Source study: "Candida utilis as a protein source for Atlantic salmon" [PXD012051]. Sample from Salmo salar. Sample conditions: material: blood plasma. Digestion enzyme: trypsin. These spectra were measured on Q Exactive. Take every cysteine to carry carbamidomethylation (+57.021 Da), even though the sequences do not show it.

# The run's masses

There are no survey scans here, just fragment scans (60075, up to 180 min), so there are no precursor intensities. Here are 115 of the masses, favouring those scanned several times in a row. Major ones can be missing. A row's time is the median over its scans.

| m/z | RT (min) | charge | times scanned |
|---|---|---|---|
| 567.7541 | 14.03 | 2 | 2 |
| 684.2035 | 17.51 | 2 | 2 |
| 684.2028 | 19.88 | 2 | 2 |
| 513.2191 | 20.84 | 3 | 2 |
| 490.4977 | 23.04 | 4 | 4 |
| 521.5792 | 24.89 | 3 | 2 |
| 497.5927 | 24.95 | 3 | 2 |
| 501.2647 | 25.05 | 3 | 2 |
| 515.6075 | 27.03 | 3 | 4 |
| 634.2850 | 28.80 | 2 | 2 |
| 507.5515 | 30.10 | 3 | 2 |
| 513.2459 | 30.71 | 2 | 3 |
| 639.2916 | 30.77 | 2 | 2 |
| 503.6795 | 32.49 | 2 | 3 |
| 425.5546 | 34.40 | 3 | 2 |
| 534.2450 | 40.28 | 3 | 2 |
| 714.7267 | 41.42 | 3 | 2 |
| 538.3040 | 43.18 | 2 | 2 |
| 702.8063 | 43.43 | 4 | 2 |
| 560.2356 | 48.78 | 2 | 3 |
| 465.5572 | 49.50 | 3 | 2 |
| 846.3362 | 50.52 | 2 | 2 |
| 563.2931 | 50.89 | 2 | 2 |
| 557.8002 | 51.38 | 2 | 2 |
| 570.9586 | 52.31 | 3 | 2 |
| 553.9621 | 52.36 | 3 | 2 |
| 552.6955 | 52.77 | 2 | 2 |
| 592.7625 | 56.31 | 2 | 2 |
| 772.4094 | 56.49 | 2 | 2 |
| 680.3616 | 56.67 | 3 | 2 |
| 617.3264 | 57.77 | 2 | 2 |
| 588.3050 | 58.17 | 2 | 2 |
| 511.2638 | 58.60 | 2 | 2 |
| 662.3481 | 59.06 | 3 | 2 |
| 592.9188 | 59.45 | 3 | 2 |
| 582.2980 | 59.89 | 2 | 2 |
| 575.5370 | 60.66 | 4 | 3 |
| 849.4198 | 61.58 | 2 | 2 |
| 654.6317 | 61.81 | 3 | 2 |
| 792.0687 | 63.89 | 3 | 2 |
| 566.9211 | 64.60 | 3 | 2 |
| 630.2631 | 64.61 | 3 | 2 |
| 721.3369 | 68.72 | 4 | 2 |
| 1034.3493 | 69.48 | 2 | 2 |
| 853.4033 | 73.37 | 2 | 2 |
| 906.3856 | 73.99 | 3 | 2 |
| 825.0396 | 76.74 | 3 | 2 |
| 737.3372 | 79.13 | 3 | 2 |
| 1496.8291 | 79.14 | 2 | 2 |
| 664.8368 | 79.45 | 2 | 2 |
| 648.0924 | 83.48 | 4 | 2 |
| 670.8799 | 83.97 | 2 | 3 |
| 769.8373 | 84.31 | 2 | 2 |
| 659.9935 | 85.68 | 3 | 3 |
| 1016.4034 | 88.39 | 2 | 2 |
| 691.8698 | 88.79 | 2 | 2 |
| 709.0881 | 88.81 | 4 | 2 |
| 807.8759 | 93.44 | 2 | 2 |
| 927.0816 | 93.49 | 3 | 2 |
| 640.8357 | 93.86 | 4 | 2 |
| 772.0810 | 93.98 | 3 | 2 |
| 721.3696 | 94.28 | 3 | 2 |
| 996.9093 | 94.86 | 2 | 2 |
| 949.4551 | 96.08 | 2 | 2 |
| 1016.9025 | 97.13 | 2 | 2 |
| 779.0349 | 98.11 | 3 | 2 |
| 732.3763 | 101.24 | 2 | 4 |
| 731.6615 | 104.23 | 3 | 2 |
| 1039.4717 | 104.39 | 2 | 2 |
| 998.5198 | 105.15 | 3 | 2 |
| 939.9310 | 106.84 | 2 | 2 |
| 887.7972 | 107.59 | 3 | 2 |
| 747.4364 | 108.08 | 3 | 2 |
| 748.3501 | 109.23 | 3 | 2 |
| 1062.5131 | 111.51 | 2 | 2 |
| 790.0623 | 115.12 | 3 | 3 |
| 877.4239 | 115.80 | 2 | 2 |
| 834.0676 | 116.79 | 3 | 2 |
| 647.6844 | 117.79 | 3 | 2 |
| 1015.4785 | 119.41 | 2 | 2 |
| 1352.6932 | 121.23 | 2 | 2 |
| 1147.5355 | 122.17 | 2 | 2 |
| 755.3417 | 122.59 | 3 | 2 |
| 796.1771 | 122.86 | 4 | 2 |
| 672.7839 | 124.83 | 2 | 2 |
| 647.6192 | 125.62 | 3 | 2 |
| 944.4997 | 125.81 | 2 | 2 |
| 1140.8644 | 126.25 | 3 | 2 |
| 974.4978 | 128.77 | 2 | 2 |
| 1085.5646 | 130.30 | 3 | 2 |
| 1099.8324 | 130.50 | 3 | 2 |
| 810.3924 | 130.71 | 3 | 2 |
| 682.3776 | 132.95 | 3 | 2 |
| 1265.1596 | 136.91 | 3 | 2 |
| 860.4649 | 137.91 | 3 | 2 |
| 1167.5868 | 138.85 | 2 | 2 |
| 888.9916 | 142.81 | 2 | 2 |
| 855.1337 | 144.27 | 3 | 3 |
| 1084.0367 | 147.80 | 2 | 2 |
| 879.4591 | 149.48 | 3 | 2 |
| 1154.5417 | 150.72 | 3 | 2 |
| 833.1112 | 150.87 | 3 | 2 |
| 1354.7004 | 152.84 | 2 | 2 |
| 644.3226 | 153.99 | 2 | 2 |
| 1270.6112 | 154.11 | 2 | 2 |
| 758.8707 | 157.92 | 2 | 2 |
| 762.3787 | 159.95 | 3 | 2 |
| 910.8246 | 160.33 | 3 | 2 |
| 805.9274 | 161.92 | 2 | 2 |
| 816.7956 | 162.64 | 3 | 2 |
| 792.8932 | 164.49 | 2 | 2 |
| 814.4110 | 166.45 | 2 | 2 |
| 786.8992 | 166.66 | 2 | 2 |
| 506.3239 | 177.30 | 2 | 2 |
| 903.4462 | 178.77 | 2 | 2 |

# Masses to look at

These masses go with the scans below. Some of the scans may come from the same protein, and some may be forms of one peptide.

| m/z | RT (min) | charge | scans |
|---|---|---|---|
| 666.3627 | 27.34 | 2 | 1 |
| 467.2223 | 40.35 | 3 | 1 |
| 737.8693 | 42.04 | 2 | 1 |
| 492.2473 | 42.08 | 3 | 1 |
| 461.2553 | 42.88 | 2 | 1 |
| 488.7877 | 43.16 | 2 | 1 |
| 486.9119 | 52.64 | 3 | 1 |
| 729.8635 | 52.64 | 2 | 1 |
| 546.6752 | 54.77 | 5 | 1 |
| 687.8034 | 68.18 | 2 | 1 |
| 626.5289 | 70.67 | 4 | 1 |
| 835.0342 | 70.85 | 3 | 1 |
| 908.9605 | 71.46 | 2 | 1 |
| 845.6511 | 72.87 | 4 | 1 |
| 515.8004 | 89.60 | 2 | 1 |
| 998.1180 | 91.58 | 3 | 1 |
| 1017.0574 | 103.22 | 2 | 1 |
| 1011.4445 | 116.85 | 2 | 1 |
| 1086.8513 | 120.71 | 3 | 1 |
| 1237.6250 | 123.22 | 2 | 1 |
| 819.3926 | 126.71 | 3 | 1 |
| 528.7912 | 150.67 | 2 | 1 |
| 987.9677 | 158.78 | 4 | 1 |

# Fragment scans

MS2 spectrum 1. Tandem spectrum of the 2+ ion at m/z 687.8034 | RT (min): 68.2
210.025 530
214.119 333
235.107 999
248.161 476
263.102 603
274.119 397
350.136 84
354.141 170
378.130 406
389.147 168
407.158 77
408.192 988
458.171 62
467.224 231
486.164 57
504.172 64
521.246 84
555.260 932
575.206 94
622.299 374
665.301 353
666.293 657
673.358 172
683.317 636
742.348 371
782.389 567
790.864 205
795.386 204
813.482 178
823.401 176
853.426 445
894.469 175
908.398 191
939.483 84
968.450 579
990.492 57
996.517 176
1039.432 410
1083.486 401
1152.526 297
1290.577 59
Proposed sequence: GSFDDAVQFCTK (confident)
Source protein: Mannose-binding protein C (MBL2, B5XEZ1)
Fragment matches:
235.107: int(SF)
408.192: y3
555.260: y4
666.293: y5-17
683.317: y5
263.102: int(FD)
968.450: y8
782.389: y6
248.161: y2
853.426: y7
378.130: int(FDD)
1083.486: y9
274.119: b3-18
665.301: y5-18
389.147: b4-18
575.206: b6-18
350.136: int(SFD)
407.158: b4
504.172: b5-18

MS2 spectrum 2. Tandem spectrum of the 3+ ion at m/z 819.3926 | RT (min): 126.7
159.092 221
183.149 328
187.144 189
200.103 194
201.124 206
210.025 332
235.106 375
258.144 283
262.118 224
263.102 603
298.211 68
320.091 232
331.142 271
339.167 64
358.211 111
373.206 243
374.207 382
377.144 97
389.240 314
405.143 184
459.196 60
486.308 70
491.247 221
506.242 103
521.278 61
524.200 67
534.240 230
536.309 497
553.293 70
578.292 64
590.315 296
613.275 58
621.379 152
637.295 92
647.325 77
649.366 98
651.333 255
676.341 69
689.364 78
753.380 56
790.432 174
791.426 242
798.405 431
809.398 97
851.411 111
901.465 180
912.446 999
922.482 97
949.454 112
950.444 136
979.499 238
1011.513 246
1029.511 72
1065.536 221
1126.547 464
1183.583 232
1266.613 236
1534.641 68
Proposed sequence: KFPLYCLGFGM[Oxidation]DVNFDFLEK (confident)
Source protein: Inter-alpha-trypsin inhibitor heavy chain H3 isoform X1 (LOC106583443, A0A1S3P657)
Fragment matches:
912.446: y7
536.309: y4
1126.547: y9
798.405: y6
374.207: int(PLY)
389.240: y3
258.144: y2-18
331.142: int(CLG)
651.333: y5
1011.513: y8
979.499: b8
320.091: int(GM[Oxidation]D)
1183.583: b10
534.240: int(PLYC)
262.118: int(GFG)
621.379: a5
358.211: int(FPL)
649.366: b5
377.144: int(NFD)
922.482: b7
809.398: b6
637.295: y10^2
647.325: int(PLYCL)
486.308: b4
521.278: int(FPLY)

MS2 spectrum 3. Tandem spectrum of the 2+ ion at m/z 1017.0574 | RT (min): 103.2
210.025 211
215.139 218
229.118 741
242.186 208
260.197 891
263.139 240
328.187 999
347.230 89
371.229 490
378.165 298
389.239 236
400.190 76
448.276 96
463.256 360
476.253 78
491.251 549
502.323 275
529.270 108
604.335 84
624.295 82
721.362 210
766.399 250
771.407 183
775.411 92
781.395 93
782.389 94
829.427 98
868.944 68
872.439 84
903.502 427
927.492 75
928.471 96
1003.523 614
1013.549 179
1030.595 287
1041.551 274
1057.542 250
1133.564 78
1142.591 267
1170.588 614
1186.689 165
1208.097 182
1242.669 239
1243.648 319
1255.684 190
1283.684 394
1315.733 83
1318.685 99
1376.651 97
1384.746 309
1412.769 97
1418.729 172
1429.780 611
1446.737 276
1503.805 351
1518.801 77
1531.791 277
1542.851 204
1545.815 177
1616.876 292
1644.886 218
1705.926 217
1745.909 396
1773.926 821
Proposed sequence: IDVYINERPGINFLEIK (confident)
Source protein: Inter-alpha-trypsin inhibitor heavy chain H3 isoform X1 (LOC106583443, A0A1S3P657)
Fragment matches:
328.187: b3
260.197: y2
1773.926: b15
229.118: b2
1003.523: b8
1429.780: y12
491.251: b4
371.229: y3-18
463.256: a4
1503.805: a13
378.165: int(DVY)
1616.876: a14
1030.595: y9
1531.791: b13
502.323: y4
766.399: b13^2
263.139: int(VY)
389.239: y3
1644.886: b14
1705.926: y14
242.186: y2-18
1542.851: y13
1186.689: y10
604.335: b5
1315.733: y11

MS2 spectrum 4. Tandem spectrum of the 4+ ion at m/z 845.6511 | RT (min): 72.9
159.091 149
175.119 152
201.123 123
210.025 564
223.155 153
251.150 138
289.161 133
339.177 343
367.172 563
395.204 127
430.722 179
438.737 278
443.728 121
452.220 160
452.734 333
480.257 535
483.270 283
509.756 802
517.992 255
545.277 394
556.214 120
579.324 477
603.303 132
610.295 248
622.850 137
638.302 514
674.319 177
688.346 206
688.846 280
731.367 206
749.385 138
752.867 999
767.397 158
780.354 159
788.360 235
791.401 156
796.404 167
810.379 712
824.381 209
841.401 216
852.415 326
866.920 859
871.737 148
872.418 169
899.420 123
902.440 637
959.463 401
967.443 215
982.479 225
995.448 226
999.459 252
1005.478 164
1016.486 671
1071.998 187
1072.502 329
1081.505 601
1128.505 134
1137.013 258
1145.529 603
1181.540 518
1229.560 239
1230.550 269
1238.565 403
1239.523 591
Proposed sequence: TGAHLVSTHNAEENNALDEFTQWSSRPNPR picked at isotope +1 (likely); alternatively TGAHLVSTHNAEEN[Deamidated]NALDEFTQWSSRPNPR (unlikely)
Source protein: Lectin (LOC106597314, A0A1S3QVR5)
Fragment matches, assuming the first:
752.867: y12^2
866.920: y14^2
509.756: b10^2
810.379: y13^2
1016.486: y17^2
902.440: y15^2
1145.529: y19^2
367.172: b4
480.257: b5
1181.540: b22-18^2
579.324: b6
959.463: y16^2
545.277: b11^2
339.177: a4
452.734: b9^2
1072.502: y18-18^2 isotope
483.270: y4
688.846: y11^2 isotope
1137.013: y19-17^2
1229.560: y21-17^2
788.360: b15^2
982.479: y8-17
688.346: y11^2
1071.998: y18-18^2
674.319: b13^2
796.404: y7-17
767.397: b8
223.155: int(HL-28)
175.119: y1
159.091: W immonium
251.150: int(HL)
443.728: b9-18^2

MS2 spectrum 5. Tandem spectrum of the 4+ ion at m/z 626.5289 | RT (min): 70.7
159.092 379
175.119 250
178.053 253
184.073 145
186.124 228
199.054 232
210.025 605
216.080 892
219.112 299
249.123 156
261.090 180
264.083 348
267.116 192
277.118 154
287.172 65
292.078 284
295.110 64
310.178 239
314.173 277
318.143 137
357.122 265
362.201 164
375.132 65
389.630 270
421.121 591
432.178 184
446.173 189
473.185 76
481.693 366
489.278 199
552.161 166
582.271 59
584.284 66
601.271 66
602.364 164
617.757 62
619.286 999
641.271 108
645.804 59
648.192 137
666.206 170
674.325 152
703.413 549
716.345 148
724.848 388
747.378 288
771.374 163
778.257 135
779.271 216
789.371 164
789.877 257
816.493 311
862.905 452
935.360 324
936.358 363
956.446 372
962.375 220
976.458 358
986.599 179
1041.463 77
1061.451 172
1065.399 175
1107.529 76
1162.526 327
Proposed sequence: CMEMNLFETGKWNDKPCSQK (confident)
Source protein: Lectin (LOC106597314, A0A1S3QVR5)
Fragment matches:
619.286: y5
421.121: b3
862.905: y14^2
724.848: y12^2
159.092: W immonium
976.458: y8
264.083: a2
1162.526: y9
747.378: y6
292.078: b2
357.122: int(EMN-18)
789.877: y13^2 isotope
666.206: b5
552.161: b4
362.201: y3
789.371: y13^2
674.325: y11^2
716.345: y12-17^2
648.192: b5-18
601.271: y5-18
287.172: int(TGK)
375.132: int(EMN)

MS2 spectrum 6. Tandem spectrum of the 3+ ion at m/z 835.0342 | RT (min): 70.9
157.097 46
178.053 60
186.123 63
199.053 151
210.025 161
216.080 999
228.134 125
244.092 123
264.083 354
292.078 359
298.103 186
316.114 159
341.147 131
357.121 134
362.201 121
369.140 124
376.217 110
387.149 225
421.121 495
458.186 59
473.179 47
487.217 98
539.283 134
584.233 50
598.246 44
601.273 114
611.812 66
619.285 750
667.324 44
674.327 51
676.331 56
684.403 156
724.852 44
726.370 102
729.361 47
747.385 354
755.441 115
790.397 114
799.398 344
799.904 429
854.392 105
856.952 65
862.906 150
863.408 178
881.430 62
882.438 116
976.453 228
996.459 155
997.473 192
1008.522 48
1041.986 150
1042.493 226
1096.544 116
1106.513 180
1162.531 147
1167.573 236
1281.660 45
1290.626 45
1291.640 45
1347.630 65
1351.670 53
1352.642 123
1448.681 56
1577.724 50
Same neutral mass as scan 5, in a different charge state and at about the same time. The peaks in common include scan 5's y3, y5, y6, y8, y9, y11^2, y12^2 and y14^2.
Proposed sequence: CMEMNLFETGKWNDKPCSQK (confident)
Source protein: Lectin (LOC106597314, A0A1S3QVR5)
Fragment matches:
619.285: y5
421.121: b3
292.078: b2
264.083: a2
747.385: y6
976.453: y8
1042.493: y17^2 isotope
1106.513: y18^2
863.408: y14^2 isotope
862.906: y14^2
1041.986: y17^2
1162.531: y9
362.201: y3
601.273: y5-18
854.392: y14-17^2
1347.630: y11
1448.681: y12
674.327: y11^2
1577.724: y13
473.179: int(PCSQ)
729.361: y6-18
1291.640: y10 isotope
1290.626: y10
724.852: y12^2

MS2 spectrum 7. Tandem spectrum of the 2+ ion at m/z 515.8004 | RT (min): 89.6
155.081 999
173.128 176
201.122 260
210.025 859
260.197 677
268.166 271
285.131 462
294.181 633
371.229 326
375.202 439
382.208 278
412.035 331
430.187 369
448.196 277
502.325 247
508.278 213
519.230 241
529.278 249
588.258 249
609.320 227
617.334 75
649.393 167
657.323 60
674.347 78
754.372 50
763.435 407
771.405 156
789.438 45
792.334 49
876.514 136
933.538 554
Relative to scan 3, this peptide measures about 1002.51 Da lighter. The peaks in common include that scan's y2 and y4. Shifted by that mass: scan 3's b13 to 529.278 (b5 here), b15 to 771.405 (b7 here).
Proposed sequence: PGINFLEIK (confident)
Source protein: Inter-alpha-trypsin inhibitor heavy chain H3 isoform X1 (LOC106583443, A0A1S3P657)
Fragment matches:
155.081: b2
260.197: y2
933.538: y8
375.202: int(INF)
763.435: y6
371.229: y3-18
382.208: b4
268.166: b3
529.278: b5
502.325: y4
649.393: y5
771.405: b7
876.514: y7
754.372: b7-17

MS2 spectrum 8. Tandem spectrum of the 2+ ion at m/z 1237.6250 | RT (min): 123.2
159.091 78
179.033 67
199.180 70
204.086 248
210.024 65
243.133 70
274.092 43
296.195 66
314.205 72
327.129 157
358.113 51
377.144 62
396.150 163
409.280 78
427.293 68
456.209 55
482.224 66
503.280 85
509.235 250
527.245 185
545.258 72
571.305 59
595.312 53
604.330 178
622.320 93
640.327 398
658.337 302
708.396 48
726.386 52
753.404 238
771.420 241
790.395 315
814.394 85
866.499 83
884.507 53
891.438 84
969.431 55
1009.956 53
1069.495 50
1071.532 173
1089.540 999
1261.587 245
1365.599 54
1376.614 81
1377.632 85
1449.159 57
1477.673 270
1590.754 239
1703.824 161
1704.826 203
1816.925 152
Proposed sequence: EGSASLLILLTDGDPTTGETNLEK (confident)
Source protein: Inter-alpha-trypsin inhibitor heavy chain H3 isoform X1 (LOC106583443, A0A1S3P657)
Fragment matches:
1089.540: y10
640.327: b7-18
790.395: y7
658.337: b7
1477.673: y14
1261.587: y12
771.420: b8
1590.754: y15
753.404: b8-18
1704.826: y16 isotope
527.245: b6-18
604.330: y5
1071.532: y10-18
1703.824: y16
327.129: b4-18
1816.925: y17
503.280: y4
891.438: y8
866.499: b9-18
1376.614: y13
545.258: b6
314.205: int(SLL)
243.133: int(LE)
427.293: int(SLLI)
296.195: int(SLL-18)
884.507: b9

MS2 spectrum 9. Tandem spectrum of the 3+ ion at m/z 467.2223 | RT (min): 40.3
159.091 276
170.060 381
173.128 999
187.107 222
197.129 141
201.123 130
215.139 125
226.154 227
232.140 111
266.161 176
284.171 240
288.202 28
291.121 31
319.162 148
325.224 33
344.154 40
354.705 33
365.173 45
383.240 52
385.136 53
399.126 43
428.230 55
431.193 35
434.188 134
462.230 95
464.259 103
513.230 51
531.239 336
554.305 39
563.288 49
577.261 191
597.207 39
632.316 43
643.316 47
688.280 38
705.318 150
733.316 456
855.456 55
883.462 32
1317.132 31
Proposed sequence: WGDGEPKVPN[Deamidated]GDK (probable)
Source protein: Mannose-binding protein C (MBL2, B5XEZ1)
Fragment matches:
531.239: y5
159.091: W immonium
319.162: y3
434.188: y4
855.456: y8
428.230: y8^2
513.230: y5-18

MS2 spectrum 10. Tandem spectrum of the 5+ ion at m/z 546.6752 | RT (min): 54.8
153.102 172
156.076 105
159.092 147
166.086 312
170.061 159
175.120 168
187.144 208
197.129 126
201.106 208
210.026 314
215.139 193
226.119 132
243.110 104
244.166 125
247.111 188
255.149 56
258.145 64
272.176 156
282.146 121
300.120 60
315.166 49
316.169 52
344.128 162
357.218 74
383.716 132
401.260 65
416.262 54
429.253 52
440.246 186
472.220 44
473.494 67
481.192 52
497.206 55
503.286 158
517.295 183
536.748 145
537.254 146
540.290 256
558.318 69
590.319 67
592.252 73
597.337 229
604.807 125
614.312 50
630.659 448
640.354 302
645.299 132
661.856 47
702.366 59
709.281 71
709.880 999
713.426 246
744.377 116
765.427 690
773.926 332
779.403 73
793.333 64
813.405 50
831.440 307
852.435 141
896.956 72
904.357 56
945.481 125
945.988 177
Proposed sequence: VM[Oxidation]YSETIPMDKPIEARPDSHIQR (confident)
Source protein: Inter-alpha-trypsin inhibitor heavy chain H3 isoform X1 (LOC106583443, A0A1S3P657)
Fragment matches:
709.880: y12^2
630.659: y16^3
773.926: y13^2
831.440: y14^2
640.354: y5
540.290: y9^2
187.144: int(TI-28)
215.139: int(TI)
247.111: b2
945.988: y16^2 isotope
175.120: y1
344.128: int(PMD)
852.435: y7
197.129: int(TI-18)
945.481: y16^2
604.807: y10^2
896.956: y15^2
709.281: b6-18
300.120: int(PDS)
497.206: b4
416.262: y3
481.192: int(YSET)
472.220: int(PMDK)

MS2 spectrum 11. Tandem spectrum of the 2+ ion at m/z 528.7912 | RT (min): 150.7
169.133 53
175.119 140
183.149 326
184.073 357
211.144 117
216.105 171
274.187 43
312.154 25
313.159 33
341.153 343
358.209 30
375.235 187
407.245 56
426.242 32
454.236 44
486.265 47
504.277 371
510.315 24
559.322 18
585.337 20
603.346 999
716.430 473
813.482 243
Proposed sequence: unassigned

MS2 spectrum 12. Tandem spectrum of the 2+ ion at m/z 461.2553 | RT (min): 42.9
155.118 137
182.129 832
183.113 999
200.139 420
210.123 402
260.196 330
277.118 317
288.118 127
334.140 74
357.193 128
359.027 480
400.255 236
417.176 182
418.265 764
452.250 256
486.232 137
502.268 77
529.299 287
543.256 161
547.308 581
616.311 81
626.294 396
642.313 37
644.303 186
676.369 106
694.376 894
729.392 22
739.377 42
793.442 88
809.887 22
Proposed sequence: QVFEGTLK (confident)
Source protein: Mannose-binding protein C (MBL2, B5XEZ1)
Fragment matches:
694.376: y6
418.265: y4
547.308: y5
200.139: a2
210.123: b2-18
260.196: y2
277.118: int(FE)
529.299: y5-18
452.250: prec-18^2
400.255: y4-18
644.303: b6-18
543.256: b5-18
486.232: b4-18
357.193: b3-18
288.118: int(EGT)
676.369: y6-18
793.442: y7
334.140: int(FEG)

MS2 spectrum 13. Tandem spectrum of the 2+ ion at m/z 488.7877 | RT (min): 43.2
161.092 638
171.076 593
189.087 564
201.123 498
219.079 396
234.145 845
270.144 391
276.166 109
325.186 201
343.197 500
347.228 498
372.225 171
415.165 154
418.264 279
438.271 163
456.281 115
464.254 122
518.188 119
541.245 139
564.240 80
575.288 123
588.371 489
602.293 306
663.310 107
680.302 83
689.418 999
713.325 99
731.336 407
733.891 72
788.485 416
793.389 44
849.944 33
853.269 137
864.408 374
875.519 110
Proposed sequence: TSVTVAALSK (confident)
Source protein: Inter-alpha-trypsin inhibitor heavy chain H3 isoform X1 (LOC106583443, A0A1S3P657)
Fragment matches:
689.418: y7
234.145: y2
161.092: a2
171.076: b2-18
189.087: b2
343.197: int(TVAA)
201.123: int(VT)
347.228: y3
588.371: y6
788.485: y8
270.144: b3-18
418.264: y4
875.519: y9

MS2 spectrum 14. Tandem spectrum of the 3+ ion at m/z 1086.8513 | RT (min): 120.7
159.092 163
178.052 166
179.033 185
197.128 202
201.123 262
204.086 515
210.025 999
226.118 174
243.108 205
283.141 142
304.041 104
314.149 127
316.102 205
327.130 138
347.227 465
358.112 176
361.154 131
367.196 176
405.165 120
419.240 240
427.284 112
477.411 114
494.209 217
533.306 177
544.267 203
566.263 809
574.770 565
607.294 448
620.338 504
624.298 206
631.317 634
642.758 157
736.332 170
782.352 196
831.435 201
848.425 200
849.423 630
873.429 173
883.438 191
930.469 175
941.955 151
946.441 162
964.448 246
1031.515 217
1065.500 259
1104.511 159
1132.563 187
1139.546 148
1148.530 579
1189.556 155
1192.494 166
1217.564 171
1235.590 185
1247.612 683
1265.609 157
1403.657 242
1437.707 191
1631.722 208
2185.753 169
Proposed sequence: NNQHIELDTTVITFNNGEDATYFSWSLK picked at isotope +1 (probable)
Source protein: Inter-alpha-trypsin inhibitor heavy chain H3 isoform X1 (LOC106583443, A0A1S3P657)
Fragment matches:
1247.612: b11-18
849.423: b7
1148.530: b10-18
574.770: b10-18^2
620.338: y5
347.227: y3
607.294: b5
201.123: int(TV)
1065.500: b9
964.448: b8
1403.657: y12
494.209: b4
1031.515: y8
1631.722: y14
624.298: b11-18^2
243.108: int(NQ)
533.306: y4
930.469: y7
1217.564: y10
736.332: b6
159.092: W immonium
946.441: b8-18
1265.609: b11

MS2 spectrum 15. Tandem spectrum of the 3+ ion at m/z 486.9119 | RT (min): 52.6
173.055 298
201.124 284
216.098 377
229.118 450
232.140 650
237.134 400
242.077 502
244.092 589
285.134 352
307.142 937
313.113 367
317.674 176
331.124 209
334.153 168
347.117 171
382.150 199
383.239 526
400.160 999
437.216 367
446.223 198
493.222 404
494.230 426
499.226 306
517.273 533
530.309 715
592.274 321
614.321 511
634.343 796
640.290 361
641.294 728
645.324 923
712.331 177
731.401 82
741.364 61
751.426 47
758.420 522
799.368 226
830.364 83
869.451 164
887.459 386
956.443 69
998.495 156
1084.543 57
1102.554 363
Proposed sequence: IDQSQEIDFHVK (confident)
Source protein: Inter-alpha-trypsin inhibitor heavy chain H3 isoform X1 (LOC106583443, A0A1S3P657)
Fragment matches:
400.160: int(DFH)
530.309: y4
383.239: y3
758.420: y6
229.118: b2
887.459: y7
313.113: int(DQS-18)
1102.554: y9
499.226: int(DFHV)
201.124: a2
331.124: int(DQS)
869.451: y7-18
998.495: y8-17
1084.543: y9-18

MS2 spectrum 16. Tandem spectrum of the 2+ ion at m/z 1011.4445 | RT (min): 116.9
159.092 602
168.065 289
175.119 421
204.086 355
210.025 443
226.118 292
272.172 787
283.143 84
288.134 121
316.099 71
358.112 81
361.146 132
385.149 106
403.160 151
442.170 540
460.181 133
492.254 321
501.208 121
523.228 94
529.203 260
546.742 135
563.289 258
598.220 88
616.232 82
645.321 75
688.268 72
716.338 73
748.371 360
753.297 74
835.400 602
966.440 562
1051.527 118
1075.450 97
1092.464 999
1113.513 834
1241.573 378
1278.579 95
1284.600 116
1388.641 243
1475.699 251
Proposed sequence: [Gln->pyro-Glu]-QGFSGSSFQFMSGQAGYPR (confident)
Source protein: Inter-alpha-trypsin inhibitor heavy chain H3 isoform X1 (LOC106583443, A0A1S3P657)
Fragment matches:
1113.513: y10
272.172: y2
835.400: y8
966.440: y9
442.170: b5-18
175.119: y1
1241.573: y11
748.371: y7
492.254: y4
529.203: b6-18
563.289: y5
1388.641: y12
403.160: b4
460.181: b5
288.134: a3
385.149: b4-18
616.232: b7-18

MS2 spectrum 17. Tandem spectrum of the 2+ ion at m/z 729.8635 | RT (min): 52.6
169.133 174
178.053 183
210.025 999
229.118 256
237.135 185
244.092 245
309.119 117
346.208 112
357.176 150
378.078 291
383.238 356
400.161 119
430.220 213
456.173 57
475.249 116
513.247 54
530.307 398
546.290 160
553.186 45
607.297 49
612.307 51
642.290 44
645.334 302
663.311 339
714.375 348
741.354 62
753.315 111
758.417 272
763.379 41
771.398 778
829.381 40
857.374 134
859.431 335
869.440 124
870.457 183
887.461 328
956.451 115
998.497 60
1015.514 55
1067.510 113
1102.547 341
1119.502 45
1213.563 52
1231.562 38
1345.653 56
Same neutral mass as scan 15, at another charge and at about the same time. The peaks in common include that scan's b2, y3, y4, y6, y7 and y9.
Proposed sequence: IDQSQEIDFHVK (confident)
Source protein: Inter-alpha-trypsin inhibitor heavy chain H3 isoform X1 (LOC106583443, A0A1S3P657)
Fragment matches:
530.307: y4
383.238: y3
1102.547: y9
887.461: y7
645.334: y5
758.417: y6
229.118: b2
357.176: b3
869.440: y7-18
400.161: int(DFH)
998.497: y8-17
1015.514: y8
513.247: int(IDFH)
607.297: y10-17^2

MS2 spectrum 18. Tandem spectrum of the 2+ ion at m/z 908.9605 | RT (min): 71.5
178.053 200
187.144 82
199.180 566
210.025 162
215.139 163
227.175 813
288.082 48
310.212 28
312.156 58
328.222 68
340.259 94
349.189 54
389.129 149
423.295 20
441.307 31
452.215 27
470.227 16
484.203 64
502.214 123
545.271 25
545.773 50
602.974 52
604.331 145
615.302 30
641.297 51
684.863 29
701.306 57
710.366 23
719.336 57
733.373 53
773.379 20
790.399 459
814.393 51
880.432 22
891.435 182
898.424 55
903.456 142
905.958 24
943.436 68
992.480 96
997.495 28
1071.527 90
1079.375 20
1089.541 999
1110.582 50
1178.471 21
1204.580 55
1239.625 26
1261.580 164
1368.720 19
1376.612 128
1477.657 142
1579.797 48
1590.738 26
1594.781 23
Compared with scan 8, the neutral mass is about 657.33 Da lighter. Shared peaks include that scan's y5, y7, y8, y10, y12, y13, y14 and y15. Shifted by that mass: that scan's b9 to 227.175 (b2 here).
Proposed sequence: ILLTDGDPTTGETNLEK (confident)
Source protein: Inter-alpha-trypsin inhibitor heavy chain H3 isoform X1 (LOC106583443, A0A1S3P657)
Fragment matches:
1089.541: y10
227.175: b2
199.180: a2
790.399: y7
891.435: y8
1261.580: y12
215.139: int(LT)
389.129: int(TDGD)
604.331: y5
1477.657: y14
1376.612: y13
992.480: y9
340.259: b3
1071.527: y10-18
187.144: int(LT-28)
328.222: int(LLT)
1204.580: y11
733.373: y6
288.082: int(DGD)
441.307: b4
310.212: int(LLT-18)
1590.738: y15
545.271: y10^2
710.366: b7-18
773.379: y7-17
423.295: b4-18

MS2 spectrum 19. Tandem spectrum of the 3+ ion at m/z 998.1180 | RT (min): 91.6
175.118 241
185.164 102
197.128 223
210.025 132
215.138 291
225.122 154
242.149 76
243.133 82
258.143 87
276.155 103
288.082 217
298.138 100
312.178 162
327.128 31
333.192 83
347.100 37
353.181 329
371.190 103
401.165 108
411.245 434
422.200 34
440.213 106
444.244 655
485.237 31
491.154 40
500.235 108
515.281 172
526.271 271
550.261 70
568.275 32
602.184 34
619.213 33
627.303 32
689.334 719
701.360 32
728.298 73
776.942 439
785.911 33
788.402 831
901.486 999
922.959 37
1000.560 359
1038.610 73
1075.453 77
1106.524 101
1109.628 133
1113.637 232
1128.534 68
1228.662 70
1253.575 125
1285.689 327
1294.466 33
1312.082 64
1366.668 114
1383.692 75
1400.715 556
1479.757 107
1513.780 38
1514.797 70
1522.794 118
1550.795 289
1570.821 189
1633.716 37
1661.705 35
Proposed sequence: ELQSQCDSCGEQGLN[Deamidated]GDLVIVYDVHR (confident)
Source protein: Inter-alpha-trypsin inhibitor heavy chain H3 isoform X1 (LOC106583443, A0A1S3P657)
Fragment matches:
901.486: y7
788.402: y6
689.334: y5
1400.715: y12
411.245: y3
1000.560: y8
353.181: b3-18
1285.689: y11
215.138: a2
526.271: y4
175.118: y1
1113.637: y9
288.082: int(N[Deamidated]GD)
1570.821: y14
312.178: y2
225.122: b2-18
401.165: int(LN[Deamidated]GD)
440.213: b4-18
371.190: b3
243.133: b2
242.149: int(LQ)
1383.692: y12-17
728.298: b6-18
1228.662: y10
491.154: int(SQCD)
347.100: int(CGE)
785.911: y14^2
1294.466: b11
568.275: b5-18

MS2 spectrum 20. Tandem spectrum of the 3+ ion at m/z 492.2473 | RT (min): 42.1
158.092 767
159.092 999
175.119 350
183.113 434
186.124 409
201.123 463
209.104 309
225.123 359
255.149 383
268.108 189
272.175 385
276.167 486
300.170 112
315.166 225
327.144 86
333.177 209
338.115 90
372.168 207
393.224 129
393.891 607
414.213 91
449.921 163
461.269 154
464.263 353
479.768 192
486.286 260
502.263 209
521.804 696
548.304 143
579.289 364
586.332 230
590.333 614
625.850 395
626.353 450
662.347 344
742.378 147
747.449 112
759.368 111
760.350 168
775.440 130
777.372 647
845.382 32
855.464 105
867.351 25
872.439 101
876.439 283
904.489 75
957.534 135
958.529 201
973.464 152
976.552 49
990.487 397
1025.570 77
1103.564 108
Proposed sequence: NAWLNVDNSKEGK (confident)
Source protein: Mannose-binding protein C (MBL2, B5XEZ1)
Fragment matches:
159.092: W immonium
158.092: a2
777.372: y7
186.124: y2-18
990.487: y9
662.347: y6
876.439: y8
315.166: y3-18
333.177: y3
372.168: b3
760.350: y7-17
461.269: y4
973.464: y9-17
548.304: y5
759.368: y7-18
1103.564: y10
414.213: int(WLN)

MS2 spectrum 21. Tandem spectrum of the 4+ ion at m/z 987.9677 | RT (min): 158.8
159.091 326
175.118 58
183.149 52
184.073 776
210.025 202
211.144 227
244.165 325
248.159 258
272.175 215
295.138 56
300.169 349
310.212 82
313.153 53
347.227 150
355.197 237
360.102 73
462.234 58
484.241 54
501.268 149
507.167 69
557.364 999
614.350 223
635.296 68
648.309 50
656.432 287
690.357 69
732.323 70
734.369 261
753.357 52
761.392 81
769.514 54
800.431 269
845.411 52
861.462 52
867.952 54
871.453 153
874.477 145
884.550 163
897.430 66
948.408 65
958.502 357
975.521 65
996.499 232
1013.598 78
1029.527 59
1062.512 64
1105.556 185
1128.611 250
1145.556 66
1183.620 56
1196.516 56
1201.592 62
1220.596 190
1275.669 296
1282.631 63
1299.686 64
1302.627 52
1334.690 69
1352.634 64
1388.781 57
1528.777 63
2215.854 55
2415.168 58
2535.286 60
Proposed sequence: IWLGGYALTDPSQASNFLWTDGSNMDFSAWIQEPK picked at isotope +3 (likely); alternatively IWLGGYALTDPSQASN[Deamidated]FLWTDGSNMDFSAWIQEPK picked at isotope +2 (unlikely); alternatively IWLGGYALTDPSQASNFLWTDGSN[Deamidated]MDFSAWIQEPK picked at isotope +2 (unlikely)
Source protein: Lectin (LOC106597314, A0A1S3QVR5)
Fragment matches, assuming the first:
958.502: y8
300.169: b2
159.091: W immonium
244.165: y2
800.431: y6
355.197: y3-18
614.350: y5
272.175: a2
1220.596: y10
1105.556: y9
871.453: y7
501.268: y4
874.477: b8
761.392: b7
690.357: b6
975.521: b9
462.234: int(SNFL)
484.241: y4-17

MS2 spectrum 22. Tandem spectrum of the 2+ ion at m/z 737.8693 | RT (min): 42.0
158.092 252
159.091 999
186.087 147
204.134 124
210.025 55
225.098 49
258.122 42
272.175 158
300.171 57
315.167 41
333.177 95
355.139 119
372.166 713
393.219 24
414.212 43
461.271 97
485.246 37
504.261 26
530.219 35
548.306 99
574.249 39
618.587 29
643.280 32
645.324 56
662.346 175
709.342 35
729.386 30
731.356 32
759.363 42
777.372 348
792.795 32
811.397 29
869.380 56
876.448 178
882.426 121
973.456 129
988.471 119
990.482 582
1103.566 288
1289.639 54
The same neutral mass as scan 20, in a different charge state and at about the same time. Recurring here: that scan's y3, y4, y5, y6, y7, y8, y9 and y10.
Proposed sequence: NAWLNVDNSKEGK (confident)
Source protein: Mannose-binding protein C (MBL2, B5XEZ1)
Fragment matches:
159.091: W immonium
372.166: b3
990.482: y9
777.372: y7
1103.566: y10
158.092: a2
876.448: y8
662.346: y6
272.175: int(WL-28)
186.087: b2
973.456: y9-17
204.134: y2
355.139: b3-17
548.306: y5
461.271: y4
333.177: y3
300.171: int(WL)
645.324: y11^2
1289.639: y11
414.212: int(WLN)
759.363: y7-18
258.122: int(AW)
315.167: y3-18
485.246: b4

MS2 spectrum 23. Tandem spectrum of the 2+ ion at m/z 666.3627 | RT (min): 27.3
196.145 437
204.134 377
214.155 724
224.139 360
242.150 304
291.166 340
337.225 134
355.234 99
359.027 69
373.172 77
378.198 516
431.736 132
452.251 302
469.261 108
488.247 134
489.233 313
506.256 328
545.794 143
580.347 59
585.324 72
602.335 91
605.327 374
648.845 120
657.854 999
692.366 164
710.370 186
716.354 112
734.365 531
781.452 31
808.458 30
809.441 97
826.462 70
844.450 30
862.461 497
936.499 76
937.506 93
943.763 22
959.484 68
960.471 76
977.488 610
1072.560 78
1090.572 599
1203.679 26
Proposed sequence: QLLDKEVQSSGK (confident)
Source protein: Inter-alpha-trypsin inhibitor heavy chain H3 isoform X1 (LOC106583443, A0A1S3P657)
Fragment matches:
657.854: prec-17^2
214.155: a2
977.488: y9
1090.572: y10
734.365: y7
378.198: y4
862.461: y8
204.134: y2
605.327: y6
224.139: b2-18
291.166: y3
506.256: y5
489.233: y5-17
242.150: b2
452.251: b4-18
710.370: b6-17
545.794: y10^2
337.225: b3-18
488.247: y5-18
431.736: y8^2
716.354: y7-18
355.234: b3
809.441: b7-17
937.506: b8-17
602.335: y11^2
1072.560: y10-18
373.172: int(DKE)
960.471: y9-17
826.462: b7
959.484: y9-18
580.347: b5-18
808.458: b7-18
844.450: y8-18

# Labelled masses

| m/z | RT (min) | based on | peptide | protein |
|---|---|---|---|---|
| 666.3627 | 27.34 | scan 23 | QLLDKEVQSSGK | Inter-alpha-trypsin inhibitor heavy chain H3 isoform X1 (A0A1S3P657) |
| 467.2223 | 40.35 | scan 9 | WGDGEPKVPN[Deamidated]GDK | MBL2 |
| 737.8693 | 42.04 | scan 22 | NAWLNVDNSKEGK | MBL2 |
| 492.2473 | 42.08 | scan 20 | NAWLNVDNSKEGK | MBL2 |
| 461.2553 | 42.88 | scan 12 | QVFEGTLK | MBL2 |
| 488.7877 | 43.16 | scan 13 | TSVTVAALSK | Inter-alpha-trypsin inhibitor heavy chain H3 isoform X1 (A0A1S3P657) |
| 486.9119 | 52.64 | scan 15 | IDQSQEIDFHVK | Inter-alpha-trypsin inhibitor heavy chain H3 isoform X1 (A0A1S3P657) |
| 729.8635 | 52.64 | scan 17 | IDQSQEIDFHVK | Inter-alpha-trypsin inhibitor heavy chain H3 isoform X1 (A0A1S3P657) |
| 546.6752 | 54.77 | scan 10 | VM[Oxidation]YSETIPMDKPIEARPDSHIQR | Inter-alpha-trypsin inhibitor heavy chain H3 isoform X1 (A0A1S3P657) |
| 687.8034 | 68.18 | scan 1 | GSFDDAVQFCTK | MBL2 |
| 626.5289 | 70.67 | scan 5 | CMEMNLFETGKWNDKPCSQK | Lectin (A0A1S3QVR5) |
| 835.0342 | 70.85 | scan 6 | CMEMNLFETGKWNDKPCSQK | Lectin (A0A1S3QVR5) |
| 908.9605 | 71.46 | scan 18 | ILLTDGDPTTGETNLEK | Inter-alpha-trypsin inhibitor heavy chain H3 isoform X1 (A0A1S3P657) |
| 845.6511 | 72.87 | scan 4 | TGAHLVSTHNAEENNALDEFTQWSSRPNPR picked at isotope +1 (uncertain) | Lectin (A0A1S3QVR5) |
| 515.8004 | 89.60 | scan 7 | PGINFLEIK | Inter-alpha-trypsin inhibitor heavy chain H3 isoform X1 (A0A1S3P657) |
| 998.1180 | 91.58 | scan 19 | ELQSQCDSCGEQGLN[Deamidated]GDLVIVYDVHR | Inter-alpha-trypsin inhibitor heavy chain H3 isoform X1 (A0A1S3P657) |
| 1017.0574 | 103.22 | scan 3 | IDVYINERPGINFLEIK | Inter-alpha-trypsin inhibitor heavy chain H3 isoform X1 (A0A1S3P657) |
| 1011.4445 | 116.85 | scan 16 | [Gln->pyro-Glu]-QGFSGSSFQFMSGQAGYPR | Inter-alpha-trypsin inhibitor heavy chain H3 isoform X1 (A0A1S3P657) |
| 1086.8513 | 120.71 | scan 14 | NNQHIELDTTVITFNNGEDATYFSWSLK picked at isotope +1 | Inter-alpha-trypsin inhibitor heavy chain H3 isoform X1 (A0A1S3P657) |
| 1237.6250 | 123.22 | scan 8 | EGSASLLILLTDGDPTTGETNLEK | Inter-alpha-trypsin inhibitor heavy chain H3 isoform X1 (A0A1S3P657) |
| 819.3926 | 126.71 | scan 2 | KFPLYCLGFGM[Oxidation]DVNFDFLEK | Inter-alpha-trypsin inhibitor heavy chain H3 isoform X1 (A0A1S3P657) |
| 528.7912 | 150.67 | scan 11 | unknown | - |
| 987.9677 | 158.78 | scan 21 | IWLGGYALTDPSQASNFLWTDGSNMDFSAWIQEPK picked at isotope +3 (uncertain) | Lectin (A0A1S3QVR5) |

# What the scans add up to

- Scans 1, 9, 12, 20 and 22: 4 peptides of Mannose-binding protein C (MBL2, B5XEZ1). These scans cover residues 136-147, 166-186 and 201-213 of its 240 residues.
- Scans 2, 3, 7, 8, 10, 13, 14, 15, 16, 17, 18, 19 and 23: 12 peptides of Inter-alpha-trypsin inhibitor heavy chain H3 isoform X1 (LOC106583443, A0A1S3P657). These scans cover residues 58-69, 127-136, 171-187, 217-242, 366-389, 401-420, 508-530, 539-550, 602-620 and 781-808 of its 929 residues.
- Scans 4, 5, 6 and 21: 3 peptides of Lectin (LOC106597314, A0A1S3QVR5). These scans cover residues 75-139 and 147-166 of its 201 residues.